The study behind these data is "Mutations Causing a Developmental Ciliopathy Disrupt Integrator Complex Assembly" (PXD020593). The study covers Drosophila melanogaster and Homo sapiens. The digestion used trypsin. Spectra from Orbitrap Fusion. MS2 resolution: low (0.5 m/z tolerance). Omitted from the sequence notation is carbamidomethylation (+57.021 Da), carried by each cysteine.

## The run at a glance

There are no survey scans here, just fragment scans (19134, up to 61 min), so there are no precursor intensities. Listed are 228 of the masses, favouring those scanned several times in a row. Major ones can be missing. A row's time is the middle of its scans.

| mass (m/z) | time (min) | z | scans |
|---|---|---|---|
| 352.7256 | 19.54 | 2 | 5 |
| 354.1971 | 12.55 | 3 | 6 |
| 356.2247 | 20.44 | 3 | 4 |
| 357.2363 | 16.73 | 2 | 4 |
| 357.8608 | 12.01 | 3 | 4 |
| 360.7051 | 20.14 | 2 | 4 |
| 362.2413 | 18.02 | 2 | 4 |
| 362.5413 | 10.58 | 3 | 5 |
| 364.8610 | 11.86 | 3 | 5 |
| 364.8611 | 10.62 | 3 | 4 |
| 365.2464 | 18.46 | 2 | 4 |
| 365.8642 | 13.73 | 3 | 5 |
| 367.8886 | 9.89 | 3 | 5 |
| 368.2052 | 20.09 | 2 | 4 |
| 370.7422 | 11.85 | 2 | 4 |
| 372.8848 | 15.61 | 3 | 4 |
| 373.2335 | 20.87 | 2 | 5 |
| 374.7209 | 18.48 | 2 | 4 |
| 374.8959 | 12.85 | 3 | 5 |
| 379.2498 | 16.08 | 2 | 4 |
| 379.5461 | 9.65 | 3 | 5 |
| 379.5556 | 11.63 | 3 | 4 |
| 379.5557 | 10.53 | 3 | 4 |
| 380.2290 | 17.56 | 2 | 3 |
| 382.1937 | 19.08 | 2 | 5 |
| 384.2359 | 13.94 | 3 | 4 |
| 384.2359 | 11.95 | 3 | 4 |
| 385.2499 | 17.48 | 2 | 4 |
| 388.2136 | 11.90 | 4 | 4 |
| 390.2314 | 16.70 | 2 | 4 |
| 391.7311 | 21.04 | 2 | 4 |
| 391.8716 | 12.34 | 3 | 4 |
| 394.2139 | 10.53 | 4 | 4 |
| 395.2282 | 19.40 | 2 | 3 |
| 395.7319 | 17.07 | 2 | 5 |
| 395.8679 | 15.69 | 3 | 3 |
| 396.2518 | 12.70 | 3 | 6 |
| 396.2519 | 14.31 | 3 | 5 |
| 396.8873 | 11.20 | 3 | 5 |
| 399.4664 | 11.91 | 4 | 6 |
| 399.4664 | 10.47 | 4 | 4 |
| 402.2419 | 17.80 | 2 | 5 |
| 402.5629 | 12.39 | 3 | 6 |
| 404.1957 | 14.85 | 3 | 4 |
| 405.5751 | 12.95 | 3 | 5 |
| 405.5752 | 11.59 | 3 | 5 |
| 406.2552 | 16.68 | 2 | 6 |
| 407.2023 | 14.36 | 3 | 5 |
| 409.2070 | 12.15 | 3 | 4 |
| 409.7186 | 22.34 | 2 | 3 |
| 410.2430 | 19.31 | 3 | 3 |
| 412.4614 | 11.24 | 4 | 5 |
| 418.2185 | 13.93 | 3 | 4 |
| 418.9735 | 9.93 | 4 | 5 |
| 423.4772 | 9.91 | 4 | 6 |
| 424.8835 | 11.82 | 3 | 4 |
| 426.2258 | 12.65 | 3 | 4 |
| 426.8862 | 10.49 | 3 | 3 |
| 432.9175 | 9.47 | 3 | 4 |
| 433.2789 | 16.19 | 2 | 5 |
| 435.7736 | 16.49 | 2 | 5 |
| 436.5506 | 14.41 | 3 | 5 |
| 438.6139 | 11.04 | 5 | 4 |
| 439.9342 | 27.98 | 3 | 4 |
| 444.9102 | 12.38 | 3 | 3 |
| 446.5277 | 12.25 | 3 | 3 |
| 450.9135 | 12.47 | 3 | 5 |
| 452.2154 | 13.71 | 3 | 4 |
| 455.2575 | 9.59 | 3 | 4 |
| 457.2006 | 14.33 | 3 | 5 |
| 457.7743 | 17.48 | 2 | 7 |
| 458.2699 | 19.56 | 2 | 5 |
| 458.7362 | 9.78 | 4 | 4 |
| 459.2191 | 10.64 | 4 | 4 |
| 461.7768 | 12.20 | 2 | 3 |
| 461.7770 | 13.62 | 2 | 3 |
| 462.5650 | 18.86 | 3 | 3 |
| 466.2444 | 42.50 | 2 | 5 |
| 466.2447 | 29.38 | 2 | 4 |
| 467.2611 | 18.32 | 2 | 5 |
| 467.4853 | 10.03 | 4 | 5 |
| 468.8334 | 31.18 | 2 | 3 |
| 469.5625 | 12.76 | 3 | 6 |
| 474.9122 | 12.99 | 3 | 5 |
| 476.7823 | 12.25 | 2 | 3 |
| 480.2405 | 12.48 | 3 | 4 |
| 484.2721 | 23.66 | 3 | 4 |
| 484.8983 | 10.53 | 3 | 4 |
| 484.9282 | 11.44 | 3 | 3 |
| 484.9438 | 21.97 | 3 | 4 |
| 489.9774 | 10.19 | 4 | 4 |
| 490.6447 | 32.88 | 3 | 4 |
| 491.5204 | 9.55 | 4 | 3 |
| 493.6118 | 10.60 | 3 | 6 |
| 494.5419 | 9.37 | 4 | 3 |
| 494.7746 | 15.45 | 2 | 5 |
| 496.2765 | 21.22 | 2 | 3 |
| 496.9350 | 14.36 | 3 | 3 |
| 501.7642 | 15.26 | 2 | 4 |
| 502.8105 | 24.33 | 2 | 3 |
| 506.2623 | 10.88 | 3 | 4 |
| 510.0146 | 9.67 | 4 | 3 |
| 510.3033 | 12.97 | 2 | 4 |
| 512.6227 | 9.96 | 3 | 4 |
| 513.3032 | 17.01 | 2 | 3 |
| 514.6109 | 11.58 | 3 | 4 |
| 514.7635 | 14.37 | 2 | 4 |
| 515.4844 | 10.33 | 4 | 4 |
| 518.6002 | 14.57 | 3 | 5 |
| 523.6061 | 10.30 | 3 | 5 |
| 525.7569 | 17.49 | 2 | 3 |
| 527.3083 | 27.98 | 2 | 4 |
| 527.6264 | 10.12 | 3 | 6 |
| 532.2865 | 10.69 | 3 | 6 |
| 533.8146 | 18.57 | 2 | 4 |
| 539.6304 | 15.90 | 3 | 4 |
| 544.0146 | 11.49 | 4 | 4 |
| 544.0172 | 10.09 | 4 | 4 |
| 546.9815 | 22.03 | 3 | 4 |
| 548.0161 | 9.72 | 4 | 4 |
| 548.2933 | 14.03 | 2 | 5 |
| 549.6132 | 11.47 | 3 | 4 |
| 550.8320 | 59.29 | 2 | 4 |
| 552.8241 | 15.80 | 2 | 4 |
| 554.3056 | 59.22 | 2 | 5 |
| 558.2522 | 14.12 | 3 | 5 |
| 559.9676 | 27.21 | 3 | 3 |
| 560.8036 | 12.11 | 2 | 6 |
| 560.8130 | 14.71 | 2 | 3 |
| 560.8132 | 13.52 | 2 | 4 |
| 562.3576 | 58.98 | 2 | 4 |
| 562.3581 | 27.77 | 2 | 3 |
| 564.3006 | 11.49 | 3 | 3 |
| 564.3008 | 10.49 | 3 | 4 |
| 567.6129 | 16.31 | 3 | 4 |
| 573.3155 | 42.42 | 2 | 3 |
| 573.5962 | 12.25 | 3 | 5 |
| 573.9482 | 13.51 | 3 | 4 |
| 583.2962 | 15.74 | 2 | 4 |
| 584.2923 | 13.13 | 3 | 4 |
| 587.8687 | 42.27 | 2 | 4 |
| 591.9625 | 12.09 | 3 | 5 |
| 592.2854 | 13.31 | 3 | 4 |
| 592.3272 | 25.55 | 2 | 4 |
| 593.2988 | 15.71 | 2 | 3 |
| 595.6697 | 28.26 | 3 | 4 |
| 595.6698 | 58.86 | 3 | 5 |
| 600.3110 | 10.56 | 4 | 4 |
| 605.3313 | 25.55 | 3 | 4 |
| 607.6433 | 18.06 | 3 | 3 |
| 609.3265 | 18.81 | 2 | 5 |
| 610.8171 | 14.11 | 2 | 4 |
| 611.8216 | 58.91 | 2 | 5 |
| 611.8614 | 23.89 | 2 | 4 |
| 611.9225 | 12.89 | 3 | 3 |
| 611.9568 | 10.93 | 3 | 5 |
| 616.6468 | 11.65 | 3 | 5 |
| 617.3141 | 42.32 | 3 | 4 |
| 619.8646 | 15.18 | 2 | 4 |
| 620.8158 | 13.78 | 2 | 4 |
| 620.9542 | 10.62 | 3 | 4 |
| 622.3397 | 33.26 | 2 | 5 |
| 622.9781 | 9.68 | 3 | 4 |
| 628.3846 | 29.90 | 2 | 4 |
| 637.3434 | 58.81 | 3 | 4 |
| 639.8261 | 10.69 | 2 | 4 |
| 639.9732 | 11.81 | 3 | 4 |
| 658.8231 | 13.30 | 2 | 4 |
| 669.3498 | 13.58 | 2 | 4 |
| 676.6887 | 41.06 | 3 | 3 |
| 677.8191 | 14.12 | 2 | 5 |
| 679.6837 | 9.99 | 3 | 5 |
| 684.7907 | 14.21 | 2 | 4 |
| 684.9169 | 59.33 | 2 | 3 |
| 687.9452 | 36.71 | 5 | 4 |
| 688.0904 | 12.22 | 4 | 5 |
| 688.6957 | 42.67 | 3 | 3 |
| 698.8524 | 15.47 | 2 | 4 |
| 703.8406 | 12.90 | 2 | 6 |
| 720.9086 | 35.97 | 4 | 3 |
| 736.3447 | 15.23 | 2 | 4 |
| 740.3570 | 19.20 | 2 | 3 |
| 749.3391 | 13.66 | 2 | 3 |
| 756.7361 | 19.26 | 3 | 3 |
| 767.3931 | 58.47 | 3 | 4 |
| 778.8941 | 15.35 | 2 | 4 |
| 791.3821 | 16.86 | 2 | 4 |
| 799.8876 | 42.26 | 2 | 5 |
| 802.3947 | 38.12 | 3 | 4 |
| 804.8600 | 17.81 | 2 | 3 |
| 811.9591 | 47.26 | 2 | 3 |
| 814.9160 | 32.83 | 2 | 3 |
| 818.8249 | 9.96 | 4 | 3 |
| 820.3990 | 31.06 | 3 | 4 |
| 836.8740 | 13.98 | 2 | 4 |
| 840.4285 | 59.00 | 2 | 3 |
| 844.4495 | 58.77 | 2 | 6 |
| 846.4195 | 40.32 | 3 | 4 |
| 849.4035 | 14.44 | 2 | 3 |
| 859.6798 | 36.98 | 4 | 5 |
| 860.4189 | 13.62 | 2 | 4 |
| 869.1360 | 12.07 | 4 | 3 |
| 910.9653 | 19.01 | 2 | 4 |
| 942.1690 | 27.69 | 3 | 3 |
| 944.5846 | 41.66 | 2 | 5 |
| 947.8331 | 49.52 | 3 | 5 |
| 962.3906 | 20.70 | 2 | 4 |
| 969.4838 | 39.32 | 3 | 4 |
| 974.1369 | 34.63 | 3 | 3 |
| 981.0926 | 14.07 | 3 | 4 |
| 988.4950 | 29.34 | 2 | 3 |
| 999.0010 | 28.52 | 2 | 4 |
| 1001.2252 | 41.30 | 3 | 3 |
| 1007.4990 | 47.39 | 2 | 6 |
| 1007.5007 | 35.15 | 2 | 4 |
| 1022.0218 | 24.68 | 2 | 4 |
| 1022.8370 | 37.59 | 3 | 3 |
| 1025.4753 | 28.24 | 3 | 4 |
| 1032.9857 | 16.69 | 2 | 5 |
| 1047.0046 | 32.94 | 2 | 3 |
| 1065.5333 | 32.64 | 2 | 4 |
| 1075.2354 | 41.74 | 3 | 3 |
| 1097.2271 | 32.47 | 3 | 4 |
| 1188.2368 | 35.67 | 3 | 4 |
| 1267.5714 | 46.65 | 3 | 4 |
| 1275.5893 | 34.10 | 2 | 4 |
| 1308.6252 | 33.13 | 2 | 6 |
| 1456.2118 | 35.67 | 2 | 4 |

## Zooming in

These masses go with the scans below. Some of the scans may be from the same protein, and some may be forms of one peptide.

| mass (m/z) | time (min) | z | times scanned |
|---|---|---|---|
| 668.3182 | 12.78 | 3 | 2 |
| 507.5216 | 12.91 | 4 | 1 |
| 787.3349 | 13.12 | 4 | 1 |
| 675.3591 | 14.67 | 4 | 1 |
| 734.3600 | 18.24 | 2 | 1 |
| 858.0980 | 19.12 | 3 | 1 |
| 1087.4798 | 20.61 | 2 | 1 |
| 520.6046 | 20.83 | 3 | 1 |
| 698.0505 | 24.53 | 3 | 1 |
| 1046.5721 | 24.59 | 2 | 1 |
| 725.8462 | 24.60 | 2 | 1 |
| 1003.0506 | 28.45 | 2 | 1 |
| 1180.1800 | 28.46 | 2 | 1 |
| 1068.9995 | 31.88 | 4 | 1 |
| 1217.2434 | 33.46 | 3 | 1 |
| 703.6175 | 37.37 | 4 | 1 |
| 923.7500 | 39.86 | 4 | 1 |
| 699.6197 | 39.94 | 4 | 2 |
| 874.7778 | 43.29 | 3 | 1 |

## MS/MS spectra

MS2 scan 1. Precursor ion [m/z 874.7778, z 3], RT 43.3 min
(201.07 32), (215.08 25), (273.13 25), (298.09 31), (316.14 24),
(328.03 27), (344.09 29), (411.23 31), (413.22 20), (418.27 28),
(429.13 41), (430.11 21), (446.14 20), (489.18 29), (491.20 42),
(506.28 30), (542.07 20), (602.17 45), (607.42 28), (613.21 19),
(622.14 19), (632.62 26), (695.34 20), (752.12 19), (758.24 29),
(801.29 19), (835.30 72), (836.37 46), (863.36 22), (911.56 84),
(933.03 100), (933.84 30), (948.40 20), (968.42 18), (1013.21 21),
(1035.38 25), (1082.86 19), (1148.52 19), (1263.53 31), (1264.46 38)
Candidate: SGQAFPGLPPYMLPMSLPMEALFK - 90%
Peak assignments: y16++ at 933.03; y7 at 835.30; y7 iso1 at 836.37; b5 at 491.20; y11 at 1263.53; b8 at 758.24; b4 at 344.09; y7++ at 418.27; y5 at 607.42; y11++ at 632.62; b3 at 273.13; y9 at 1035.38; a4 at 316.14; y8 at 948.40; y10-H2O at 1148.52

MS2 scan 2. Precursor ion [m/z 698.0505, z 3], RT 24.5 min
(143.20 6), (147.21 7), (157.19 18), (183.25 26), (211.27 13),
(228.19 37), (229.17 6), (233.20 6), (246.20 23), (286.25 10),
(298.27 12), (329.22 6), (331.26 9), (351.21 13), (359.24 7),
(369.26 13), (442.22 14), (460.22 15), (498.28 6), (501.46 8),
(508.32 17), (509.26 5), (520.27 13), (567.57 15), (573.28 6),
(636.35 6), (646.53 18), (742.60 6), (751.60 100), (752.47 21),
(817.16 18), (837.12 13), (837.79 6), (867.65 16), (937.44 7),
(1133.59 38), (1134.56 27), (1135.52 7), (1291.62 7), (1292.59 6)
Candidate: SSAITMPISAPVSTLKPTYK - 99%
Peak assignments: y14++ at 751.60; y10 at 1133.59; b3-H2O at 228.19; y10 iso1 at 1134.56; b3 at 246.20; b2-H2O at 157.19; y12++ at 646.53; y15++ at 817.16; y4 at 508.32; y16++ at 867.65; y10++ at 567.57; b5 at 460.22; b5-H2O at 442.22; b11-H2O++ or b11-NH3++ at 520.27; a4 at 331.26; y14+++ at 501.46; y12 at 1291.62; b4 at 359.24; y8 at 937.44; y14-H2O++ at 742.60; b6-H2O at 573.28; y12 iso1 at 1292.59; y5 at 636.35; y4 iso1 at 509.26

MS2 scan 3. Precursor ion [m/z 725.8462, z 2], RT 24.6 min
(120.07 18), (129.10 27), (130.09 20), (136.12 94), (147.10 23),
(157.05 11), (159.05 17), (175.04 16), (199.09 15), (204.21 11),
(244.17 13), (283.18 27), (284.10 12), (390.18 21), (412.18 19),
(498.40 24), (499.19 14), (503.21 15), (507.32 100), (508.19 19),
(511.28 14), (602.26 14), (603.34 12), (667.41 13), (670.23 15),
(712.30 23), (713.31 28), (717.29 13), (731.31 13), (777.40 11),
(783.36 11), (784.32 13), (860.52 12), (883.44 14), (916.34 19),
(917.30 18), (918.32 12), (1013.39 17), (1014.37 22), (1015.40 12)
Candidate: (pyro)-QYYPGQEVINEK - 99%
Peak assignments: y9++ at 507.32; immonium Y at 136.12; y6-H2O at 713.31; y1-H2O at 129.10; y1 at 147.10; y3 at 390.18; y8 at 916.34; y9 at 1013.39; y4 at 503.21; y11++ at 670.23; y5 at 602.26; y6 at 731.31

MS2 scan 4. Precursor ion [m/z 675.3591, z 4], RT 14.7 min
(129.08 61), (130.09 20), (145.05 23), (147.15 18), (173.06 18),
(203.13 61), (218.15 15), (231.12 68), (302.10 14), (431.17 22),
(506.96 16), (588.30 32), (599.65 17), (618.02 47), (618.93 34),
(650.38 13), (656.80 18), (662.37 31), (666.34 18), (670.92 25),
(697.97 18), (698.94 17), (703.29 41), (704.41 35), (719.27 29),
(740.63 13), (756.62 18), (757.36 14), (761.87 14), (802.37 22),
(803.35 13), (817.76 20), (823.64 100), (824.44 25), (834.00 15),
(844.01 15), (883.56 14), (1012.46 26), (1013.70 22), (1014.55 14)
Candidate: TEAEIKTESTEKPNKPLVN(deam)GEAIAK - 98%
Peak assignments: y23+++ at 823.64; b2 at 231.12; a2 at 203.13; y1-H2O at 129.08; y7 at 703.29; y6 at 588.30; y20+++ at 719.27; y10 at 1012.46; y8 at 802.37; b4 at 431.17; y1 at 147.15; y17+++ at 599.65; y10++ at 506.96; y2 at 218.15; b15++ at 844.01; b3 at 302.10; b16-H2O++ at 883.56; y8 iso1 at 803.35; y14++ at 740.63

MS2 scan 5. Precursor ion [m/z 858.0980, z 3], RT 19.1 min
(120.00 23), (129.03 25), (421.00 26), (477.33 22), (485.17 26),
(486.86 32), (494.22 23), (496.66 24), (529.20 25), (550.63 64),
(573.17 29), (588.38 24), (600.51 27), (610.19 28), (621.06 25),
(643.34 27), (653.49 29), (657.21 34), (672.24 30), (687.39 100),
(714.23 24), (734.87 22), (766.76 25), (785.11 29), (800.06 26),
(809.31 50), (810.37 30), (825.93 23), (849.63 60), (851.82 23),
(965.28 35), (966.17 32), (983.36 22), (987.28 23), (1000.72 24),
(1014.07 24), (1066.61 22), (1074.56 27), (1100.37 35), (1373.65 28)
Candidate: PTTTGAQGSGNQVPTTSTTIVNHFR - 90%
Peak assignments: y12++ at 687.39; b12++ at 550.63; b12 at 1100.37; b7 at 657.21; b11++ at 486.86; y5 at 672.24; y4 at 573.17; y12 at 1373.65; b13++ at 600.51; y9 at 1074.56; b6 at 529.20; b21++ at 1000.72; b8 at 714.23; y10++ at 588.38; immonium F at 120.00; y24+++ at 825.93; y8++ at 494.22

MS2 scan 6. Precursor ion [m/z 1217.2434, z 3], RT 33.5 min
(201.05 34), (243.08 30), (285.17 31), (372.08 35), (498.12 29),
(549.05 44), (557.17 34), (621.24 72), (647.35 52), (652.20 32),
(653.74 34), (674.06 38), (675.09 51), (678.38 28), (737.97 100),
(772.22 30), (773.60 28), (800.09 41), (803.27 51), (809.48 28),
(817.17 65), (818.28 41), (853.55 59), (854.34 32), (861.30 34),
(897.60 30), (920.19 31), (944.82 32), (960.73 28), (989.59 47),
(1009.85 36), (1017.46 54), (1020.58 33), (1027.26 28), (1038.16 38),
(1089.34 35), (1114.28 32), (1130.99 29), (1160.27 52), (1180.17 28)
Candidate: QQDMANEPISQSYIVELSVVAPTGQENVGEEMR at M+1 - 60%
Peak assignments: y5 at 621.24; b7 at 817.17; b18++ at 1017.46; b7 iso1 at 818.28; b3 at 372.08; b10 at 1114.28; b9 at 1027.26

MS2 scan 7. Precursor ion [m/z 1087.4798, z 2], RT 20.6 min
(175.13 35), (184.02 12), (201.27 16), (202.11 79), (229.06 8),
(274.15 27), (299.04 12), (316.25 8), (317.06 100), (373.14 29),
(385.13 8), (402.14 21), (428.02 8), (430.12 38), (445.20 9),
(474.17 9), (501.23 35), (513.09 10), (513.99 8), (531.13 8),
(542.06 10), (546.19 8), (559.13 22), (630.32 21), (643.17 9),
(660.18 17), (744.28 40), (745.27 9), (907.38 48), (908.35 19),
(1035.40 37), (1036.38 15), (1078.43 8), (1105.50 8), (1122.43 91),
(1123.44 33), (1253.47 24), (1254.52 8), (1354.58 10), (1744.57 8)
Candidate: NSDIETCTMSQYNEQVVR - 99%
Peak assignments: b3 at 317.06; y9 at 1122.43; b2 at 202.11; y7 at 907.38; y6 at 744.28; b4 at 430.12; y8 at 1035.40; y4 at 501.23; y1 at 175.13; y9 iso1 at 1123.44; y3 at 373.14; y2 at 274.15; y10 at 1253.47; b5 at 559.13; a4 at 402.14; y5 at 630.32; y7 iso1 at 908.35; b6 at 660.18; y8 iso1 at 1036.38; b3-H2O at 299.04; b2-H2O at 184.02; b5-NH3 at 542.06; y11 at 1354.58; y6 iso1 at 745.27; b6-NH3 at 643.17; y9-NH3 at 1105.50; y10 iso1 at 1254.52; a5 at 531.13; precursor-H2O++ at 1078.43; y14 at 1744.57

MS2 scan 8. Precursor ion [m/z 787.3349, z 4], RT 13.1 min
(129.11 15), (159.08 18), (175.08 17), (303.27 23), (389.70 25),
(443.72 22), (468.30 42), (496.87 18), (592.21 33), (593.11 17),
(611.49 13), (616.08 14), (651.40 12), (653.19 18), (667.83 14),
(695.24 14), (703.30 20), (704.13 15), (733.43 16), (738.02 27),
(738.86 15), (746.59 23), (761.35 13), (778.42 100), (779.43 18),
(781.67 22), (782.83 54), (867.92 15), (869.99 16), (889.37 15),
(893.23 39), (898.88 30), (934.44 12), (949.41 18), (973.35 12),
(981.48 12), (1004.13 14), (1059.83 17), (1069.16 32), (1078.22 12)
Candidate: EGATSAHLHSSGNTGGTDDEDDVDWSSDKR - 90%
Peak assignments: y6 at 778.42; precursor-H2O++++ at 782.83; y7 at 893.23; y5 at 592.21; b22-H2O++ at 1069.16; y6++ at 389.70; y2 at 303.27; y17++ at 949.41; immonium W at 159.08; y6 iso1 at 779.43; y1 at 175.08; b19-H2O++ at 889.37; b15-H2O++ at 695.24; y6-NH3 at 761.35; b10-H2O at 973.35

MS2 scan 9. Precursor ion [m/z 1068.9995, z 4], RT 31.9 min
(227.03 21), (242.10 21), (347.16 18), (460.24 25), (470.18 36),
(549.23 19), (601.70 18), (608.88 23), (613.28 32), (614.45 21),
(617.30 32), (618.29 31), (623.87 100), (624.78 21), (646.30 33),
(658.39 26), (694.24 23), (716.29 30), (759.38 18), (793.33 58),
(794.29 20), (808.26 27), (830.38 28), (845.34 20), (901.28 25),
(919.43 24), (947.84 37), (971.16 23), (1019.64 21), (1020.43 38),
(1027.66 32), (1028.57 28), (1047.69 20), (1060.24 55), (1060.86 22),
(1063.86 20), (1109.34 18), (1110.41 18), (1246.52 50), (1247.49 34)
Candidate: LQSEVHVPEGGTVYDCVWYPHMNSLQPETCLWLATR - 90%
Peak assignments: y10++ at 623.87; b7 at 793.33; y10 at 1246.52; y8 at 1020.43; y10 iso1 at 1247.49; y5 at 646.30; y17++ at 1027.66; y4 at 460.24; y7 at 919.43; b6 at 694.24; b2 at 242.10; y14++ at 845.34; y25+++ at 1047.69; b7 iso1 at 794.29; y3 at 347.16; b19++ at 1110.41; y6 at 759.38; y18++ at 1109.34

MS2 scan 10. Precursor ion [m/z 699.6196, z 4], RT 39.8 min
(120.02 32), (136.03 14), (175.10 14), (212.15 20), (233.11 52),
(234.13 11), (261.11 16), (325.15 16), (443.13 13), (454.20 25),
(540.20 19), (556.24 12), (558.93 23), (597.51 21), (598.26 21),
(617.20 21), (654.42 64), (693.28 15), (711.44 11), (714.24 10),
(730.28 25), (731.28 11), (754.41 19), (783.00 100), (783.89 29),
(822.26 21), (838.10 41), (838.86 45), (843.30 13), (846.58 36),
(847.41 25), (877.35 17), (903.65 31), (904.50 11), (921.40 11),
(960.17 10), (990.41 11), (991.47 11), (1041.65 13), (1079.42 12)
Candidate: FLPNLEYLLQGSILDSAVEHLMHR - 99%
Peak assignments: y14++ at 783.00; y11++ at 654.42; a2 at 233.11; y15-H2O++ at 838.10; y15++ at 846.58; immonium F at 120.02; y16++ at 903.65; b4-H2O at 454.20; y6 at 822.26; y9++ at 540.20; y13++ at 754.41; b7 at 877.35; b2 at 261.11; y5 at 693.28; y1 at 175.10; immonium Y at 136.03; y18++ at 1041.65; y3 at 443.13; y4 at 556.24; y9 at 1079.42; y7 at 921.40; b8 at 990.41; y17++ at 960.17; b6 at 714.24

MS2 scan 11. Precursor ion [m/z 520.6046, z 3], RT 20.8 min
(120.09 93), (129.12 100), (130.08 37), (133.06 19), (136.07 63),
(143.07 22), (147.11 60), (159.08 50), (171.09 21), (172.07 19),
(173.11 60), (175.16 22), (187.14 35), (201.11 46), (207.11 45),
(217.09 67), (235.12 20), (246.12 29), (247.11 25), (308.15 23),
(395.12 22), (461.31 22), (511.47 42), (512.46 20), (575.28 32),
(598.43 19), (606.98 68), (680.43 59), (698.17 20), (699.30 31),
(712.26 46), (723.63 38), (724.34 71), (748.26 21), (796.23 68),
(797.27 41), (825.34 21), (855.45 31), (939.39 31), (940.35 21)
Candidate: ISFCLNLHNQSVK - 99%
Peak assignments: y1-H2O at 129.12; immonium F at 120.09; y12++ at 724.34; y10++ at 606.98; a2 at 173.11; y1 at 147.11; y11++ at 680.43; b2 at 201.11; y6 at 712.26; y5 at 575.28; y8 at 939.39; y2 at 246.12; y4 at 461.31; y8 iso1 at 940.35; y7 at 825.34

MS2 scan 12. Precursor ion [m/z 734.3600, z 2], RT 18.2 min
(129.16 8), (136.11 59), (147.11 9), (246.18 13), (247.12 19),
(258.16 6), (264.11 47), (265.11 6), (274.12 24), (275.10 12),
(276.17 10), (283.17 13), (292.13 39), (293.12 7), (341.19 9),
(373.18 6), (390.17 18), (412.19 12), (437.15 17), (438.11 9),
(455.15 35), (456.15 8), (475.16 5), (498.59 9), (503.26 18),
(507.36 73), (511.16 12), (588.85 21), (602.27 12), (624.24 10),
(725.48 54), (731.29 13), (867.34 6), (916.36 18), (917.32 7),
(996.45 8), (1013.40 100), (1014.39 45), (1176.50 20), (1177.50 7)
Relative to scan 3, the neutral mass is about 17.03 Da heavier. The peaks in common include that scan's y1, y3, y4, y5, y6, y8, y9 and y9++.
Candidate: QYYPGQEVINEK - 99%
Peak assignments: y9 at 1013.40; y9++ at 507.36; immonium Y at 136.11; precursor-H2O++ at 725.48; a2 at 264.11; y9 iso1 at 1014.39; b2 at 292.13; b3 at 455.15; b2-H2O at 274.12; y10++ at 588.85; y10 at 1176.50; y8 at 916.36; y4 at 503.26; y3 at 390.17; b3-H2O at 437.15; y6 at 731.29; y5 at 602.27; y1 at 147.11; y9-NH3 at 996.45; y1-H2O at 129.16; b3 iso1 at 456.15; y10 iso1 at 1177.50; y8 iso1 at 917.32; y3-NH3 at 373.18; y2-H2O at 258.16

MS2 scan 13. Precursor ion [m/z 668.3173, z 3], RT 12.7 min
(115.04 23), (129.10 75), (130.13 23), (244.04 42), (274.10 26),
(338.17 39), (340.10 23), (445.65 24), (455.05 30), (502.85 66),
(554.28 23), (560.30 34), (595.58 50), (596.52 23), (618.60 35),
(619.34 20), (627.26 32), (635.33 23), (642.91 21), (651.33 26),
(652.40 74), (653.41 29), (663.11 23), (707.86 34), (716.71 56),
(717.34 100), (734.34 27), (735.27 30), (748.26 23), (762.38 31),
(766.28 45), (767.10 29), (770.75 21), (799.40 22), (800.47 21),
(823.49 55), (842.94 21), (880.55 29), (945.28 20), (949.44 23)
Candidate: GGENNVELAN(deam)GGKESTGNVR - 95%
Peak assignments: y14++ at 717.34; y13++ at 652.40; y10++ at 502.85; y16++ at 823.49; y12++ at 595.58; y15++ at 766.28; b3 at 244.04; y11++ at 560.30; y7 at 762.38; b5-NH3 at 455.05; y17++ at 880.55; y2 at 274.10; b6-NH3 at 554.28; b2 at 115.04; b4-H2O at 340.10; b17-H2O++ at 799.40; b16-H2O++ at 770.75; y18++ at 945.28

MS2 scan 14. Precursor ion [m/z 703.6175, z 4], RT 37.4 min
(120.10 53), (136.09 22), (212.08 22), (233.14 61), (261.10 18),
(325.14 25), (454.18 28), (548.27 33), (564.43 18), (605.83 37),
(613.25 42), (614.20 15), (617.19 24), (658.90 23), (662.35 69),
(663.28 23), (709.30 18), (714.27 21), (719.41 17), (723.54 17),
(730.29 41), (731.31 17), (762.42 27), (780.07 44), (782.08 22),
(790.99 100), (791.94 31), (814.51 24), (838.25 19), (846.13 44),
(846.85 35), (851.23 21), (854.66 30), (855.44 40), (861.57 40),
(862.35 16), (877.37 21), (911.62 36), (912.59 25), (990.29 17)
Relative to scan 10, the neutral mass is about 15.99 Da heavier. Shared peaks include scan 10's b2, b6 and b7. Moved by the same mass, divided by the ion's charge: that scan's y5 to 709.30, y6 to 838.25, y9++ to 548.27, y11++ to 662.35, y13++ to 762.42.
Candidate: FLPNLEYLLQGSILDSAVEHLM(ox)HR - 99%
Peak assignments: y14++ at 790.99; y11++ at 662.35; a2 at 233.14; immonium F at 120.10; y10++ at 605.83; y16++ at 911.62; y9++ at 548.27; y15++ at 854.66; b4-H2O at 454.18; y13++ at 762.42; immonium Y at 136.09; y14-H2O++ at 782.08; b6 at 714.27; b7 at 877.37; y22+++ at 851.23; y6 at 838.25; y5 at 709.30; b2 at 261.10

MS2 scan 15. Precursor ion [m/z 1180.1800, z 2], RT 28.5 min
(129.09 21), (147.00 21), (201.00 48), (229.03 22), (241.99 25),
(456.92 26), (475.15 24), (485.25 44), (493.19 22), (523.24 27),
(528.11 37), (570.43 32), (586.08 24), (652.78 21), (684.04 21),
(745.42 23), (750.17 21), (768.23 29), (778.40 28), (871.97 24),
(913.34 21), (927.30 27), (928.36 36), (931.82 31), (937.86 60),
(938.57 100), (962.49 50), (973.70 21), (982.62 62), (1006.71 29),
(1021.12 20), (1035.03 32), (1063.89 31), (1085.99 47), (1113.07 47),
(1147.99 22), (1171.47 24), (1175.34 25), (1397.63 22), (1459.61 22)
Candidate: SFLHPPVPIVAAPAPPPPSQIVK - 90%
Peak assignments: y19++ at 937.86; y9 at 962.49; b4 at 485.25; y20++ at 1006.71; y7 at 768.23; b7 at 778.40; precursor-H2O++ at 1171.47; y2-NH3 at 229.03; b14 at 1397.63; y1-H2O at 129.09; y1 at 147.00

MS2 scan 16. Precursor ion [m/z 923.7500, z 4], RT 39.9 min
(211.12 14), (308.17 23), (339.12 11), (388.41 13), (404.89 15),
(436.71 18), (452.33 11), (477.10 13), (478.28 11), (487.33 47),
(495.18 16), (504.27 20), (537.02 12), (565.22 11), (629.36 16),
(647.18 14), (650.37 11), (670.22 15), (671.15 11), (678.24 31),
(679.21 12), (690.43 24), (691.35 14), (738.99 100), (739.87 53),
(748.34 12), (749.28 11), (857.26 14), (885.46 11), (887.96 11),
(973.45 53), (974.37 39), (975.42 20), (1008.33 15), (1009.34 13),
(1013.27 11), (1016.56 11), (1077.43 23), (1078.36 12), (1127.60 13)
Candidate: STPSSAPPTCTLPVAAPPILSGLPPPLVPQTPFIDR - 60%
Peak assignments: y13++ at 738.99; y8 at 973.45; y8++ at 487.33; y8 iso1 at 974.37; y12++ at 690.43; y20++ at 1077.43; y5-H2O at 629.36; y5 at 647.18; y9++ at 537.02; y6 at 748.34

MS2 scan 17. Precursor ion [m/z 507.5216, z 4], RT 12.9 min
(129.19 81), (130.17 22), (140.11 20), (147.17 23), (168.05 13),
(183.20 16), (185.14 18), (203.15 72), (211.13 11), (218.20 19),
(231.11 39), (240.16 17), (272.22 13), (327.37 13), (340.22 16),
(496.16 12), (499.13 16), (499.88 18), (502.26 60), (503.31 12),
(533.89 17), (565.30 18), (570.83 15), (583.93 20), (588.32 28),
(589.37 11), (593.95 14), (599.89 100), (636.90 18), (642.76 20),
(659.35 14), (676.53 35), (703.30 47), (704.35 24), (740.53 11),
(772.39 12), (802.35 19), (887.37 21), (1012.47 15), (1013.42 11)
Compared with scan 4, this peptide measures about 671.35 Da lighter. The peaks in common include that scan's b2, y1, y2, y6, y7, y8, y10 and y17+++.
Candidate: TESTEKPNKPLVN(deam)GEAIAK - 95%
Peak assignments: y17+++ at 599.89; y1-H2O at 129.19; a2 at 203.15; y7 at 703.30; b2 at 231.11; y13++ at 676.53; y6 at 588.32; y7 iso1 at 704.35; y1 at 147.17; b8 at 887.37; y18+++ at 642.76; y8 at 802.35; y2 at 218.20; y10 at 1012.47; y11++ or y16+++ at 570.83; b6-NH3 at 659.35; y10 iso1 at 1013.42; y6 iso1 at 589.37

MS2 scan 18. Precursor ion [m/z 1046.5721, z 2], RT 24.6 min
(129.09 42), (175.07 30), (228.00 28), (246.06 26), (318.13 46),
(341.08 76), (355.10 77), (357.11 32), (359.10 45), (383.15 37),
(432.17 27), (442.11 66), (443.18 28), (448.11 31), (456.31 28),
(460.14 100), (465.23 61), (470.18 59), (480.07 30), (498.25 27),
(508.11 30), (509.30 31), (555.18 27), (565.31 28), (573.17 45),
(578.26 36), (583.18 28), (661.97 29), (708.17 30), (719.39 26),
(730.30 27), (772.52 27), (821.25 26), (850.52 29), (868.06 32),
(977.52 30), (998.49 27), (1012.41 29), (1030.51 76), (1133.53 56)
Same neutral mass as scan 2, at another charge and at about the same time. The peaks in common include that scan's b3, b4, b5, y4 and y10.
Candidate: SSAITMPISAPVSTLKPTYK - 90%
Peak assignments: b5 at 460.14; b4-H2O at 341.08; b5-H2O at 442.11; y10 at 1133.53; b6-H2O at 573.17; b4 at 359.10; y1-H2O at 129.09; y4 at 508.11; b2 at 175.07; y7 at 850.52; b3-H2O at 228.00; a5 at 432.17; b3 at 246.06

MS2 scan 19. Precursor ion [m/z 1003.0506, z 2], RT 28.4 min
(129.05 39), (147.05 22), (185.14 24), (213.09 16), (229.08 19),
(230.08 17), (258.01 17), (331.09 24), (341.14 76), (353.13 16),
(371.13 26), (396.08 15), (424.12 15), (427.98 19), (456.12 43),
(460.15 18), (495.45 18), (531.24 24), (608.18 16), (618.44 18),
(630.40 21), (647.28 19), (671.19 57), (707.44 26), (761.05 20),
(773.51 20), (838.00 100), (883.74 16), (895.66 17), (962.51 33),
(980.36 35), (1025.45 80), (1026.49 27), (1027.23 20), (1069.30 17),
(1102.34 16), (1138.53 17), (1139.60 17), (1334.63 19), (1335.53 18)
Candidate: SKDPGADPVLPQAVVAALEK - 99%
Peak assignments: y17++ at 838.00; y10 at 1025.45; b7 at 671.19; y1-H2O at 129.05; b10 at 980.36; y10 iso1 at 1026.49; y3-H2O at 371.13; y5 at 531.24; b3 at 331.09; y1 at 147.05; y6 at 630.40; y15++ at 761.05; b16++ at 773.51; y13 at 1334.63; b4 at 427.98; y4 at 460.15; y13 iso1 at 1335.53; y2-H2O at 258.01; y11 at 1138.53; y18++ at 895.66

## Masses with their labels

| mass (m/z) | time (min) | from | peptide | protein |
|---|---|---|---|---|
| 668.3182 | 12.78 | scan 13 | GGENNVELAN(deam)GGKESTGNVR | Uncharacterized protein, isoform B (B7YZX6) |
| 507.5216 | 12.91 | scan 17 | TESTEKPNKPLVN(deam)GEAIAK | Uncharacterized protein, isoform B (B7YZX6) |
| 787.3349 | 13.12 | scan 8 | EGATSAHLHSSGNTGGTDDEDDVDWSSDKR | Sgf11 |
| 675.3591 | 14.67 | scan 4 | TEAEIKTESTEKPNKPLVN(deam)GEAIAK | Uncharacterized protein, isoform B (B7YZX6) |
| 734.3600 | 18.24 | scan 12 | QYYPGQEVINEK | Uncharacterized protein, isoform B (B7YZX6) |
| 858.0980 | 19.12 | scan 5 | PTTTGAQGSGNQVPTTSTTIVNHFR | Sgf11 |
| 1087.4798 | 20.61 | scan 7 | NSDIETCTMSQYNEQVVR | Uncharacterized protein, isoform B (B7YZX6) |
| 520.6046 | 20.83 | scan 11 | ISFCLNLHNQSVK | Rpn3 |
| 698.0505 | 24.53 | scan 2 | SSAITMPISAPVSTLKPTYK | Uncharacterized protein, isoform B (B7YZX6) |
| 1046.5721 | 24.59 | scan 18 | SSAITMPISAPVSTLKPTYK | Uncharacterized protein, isoform B (B7YZX6) |
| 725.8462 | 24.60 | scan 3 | (pyro)-QYYPGQEVINEK | Uncharacterized protein, isoform B (B7YZX6) |
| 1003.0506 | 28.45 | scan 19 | SKDPGADPVLPQAVVAALEK | Uncharacterized protein, isoform B (B7YZX6) |
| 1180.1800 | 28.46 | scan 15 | SFLHPPVPIVAAPAPPPPSQIVK | Uncharacterized protein, isoform B (B7YZX6) |
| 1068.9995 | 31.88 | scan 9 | LQSEVHVPEGGTVYDCVWYPHMNSLQPETCLWLATR | WDR79 |
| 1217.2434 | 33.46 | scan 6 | QQDMANEPISQSYIVELSVVAPTGQENVGEEMR at M+1 (uncertain) | MED18, if the peptide is right |
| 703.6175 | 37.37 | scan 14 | FLPNLEYLLQGSILDSAVEHLM(ox)HR | MED18 |
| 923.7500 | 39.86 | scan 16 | STPSSAPPTCTLPVAAPPILSGLPPPLVPQTPFIDR (uncertain) | Uncharacterized protein, isoform B (B7YZX6), if the peptide is right |
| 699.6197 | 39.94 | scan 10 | FLPNLEYLLQGSILDSAVEHLMHR | MED18 |
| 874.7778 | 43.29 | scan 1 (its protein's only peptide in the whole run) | SGQAFPGLPPYMLPMSLPMEALFK | zfh1 (rests on one peptide) |

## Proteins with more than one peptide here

- Scans 2, 3, 4, 7, 12, 13, 15, 17, 18 and 19: 8 peptides of Uncharacterized protein, isoform B (Dmel\CG10600, B7YZX6). These scans cover residues 6-25, 326-345, 378-402, 625-642, 884-895, 1248-1270 and 1312-1331 of its 1406 residues. Scan 16 may belong here too.
- Scans 5 and 8: 2 peptides of SAGA-associated factor 11 homolog (Sgf11, Q9VVR6). These scans cover residues 7-31 and 146-175 of its 196 residues.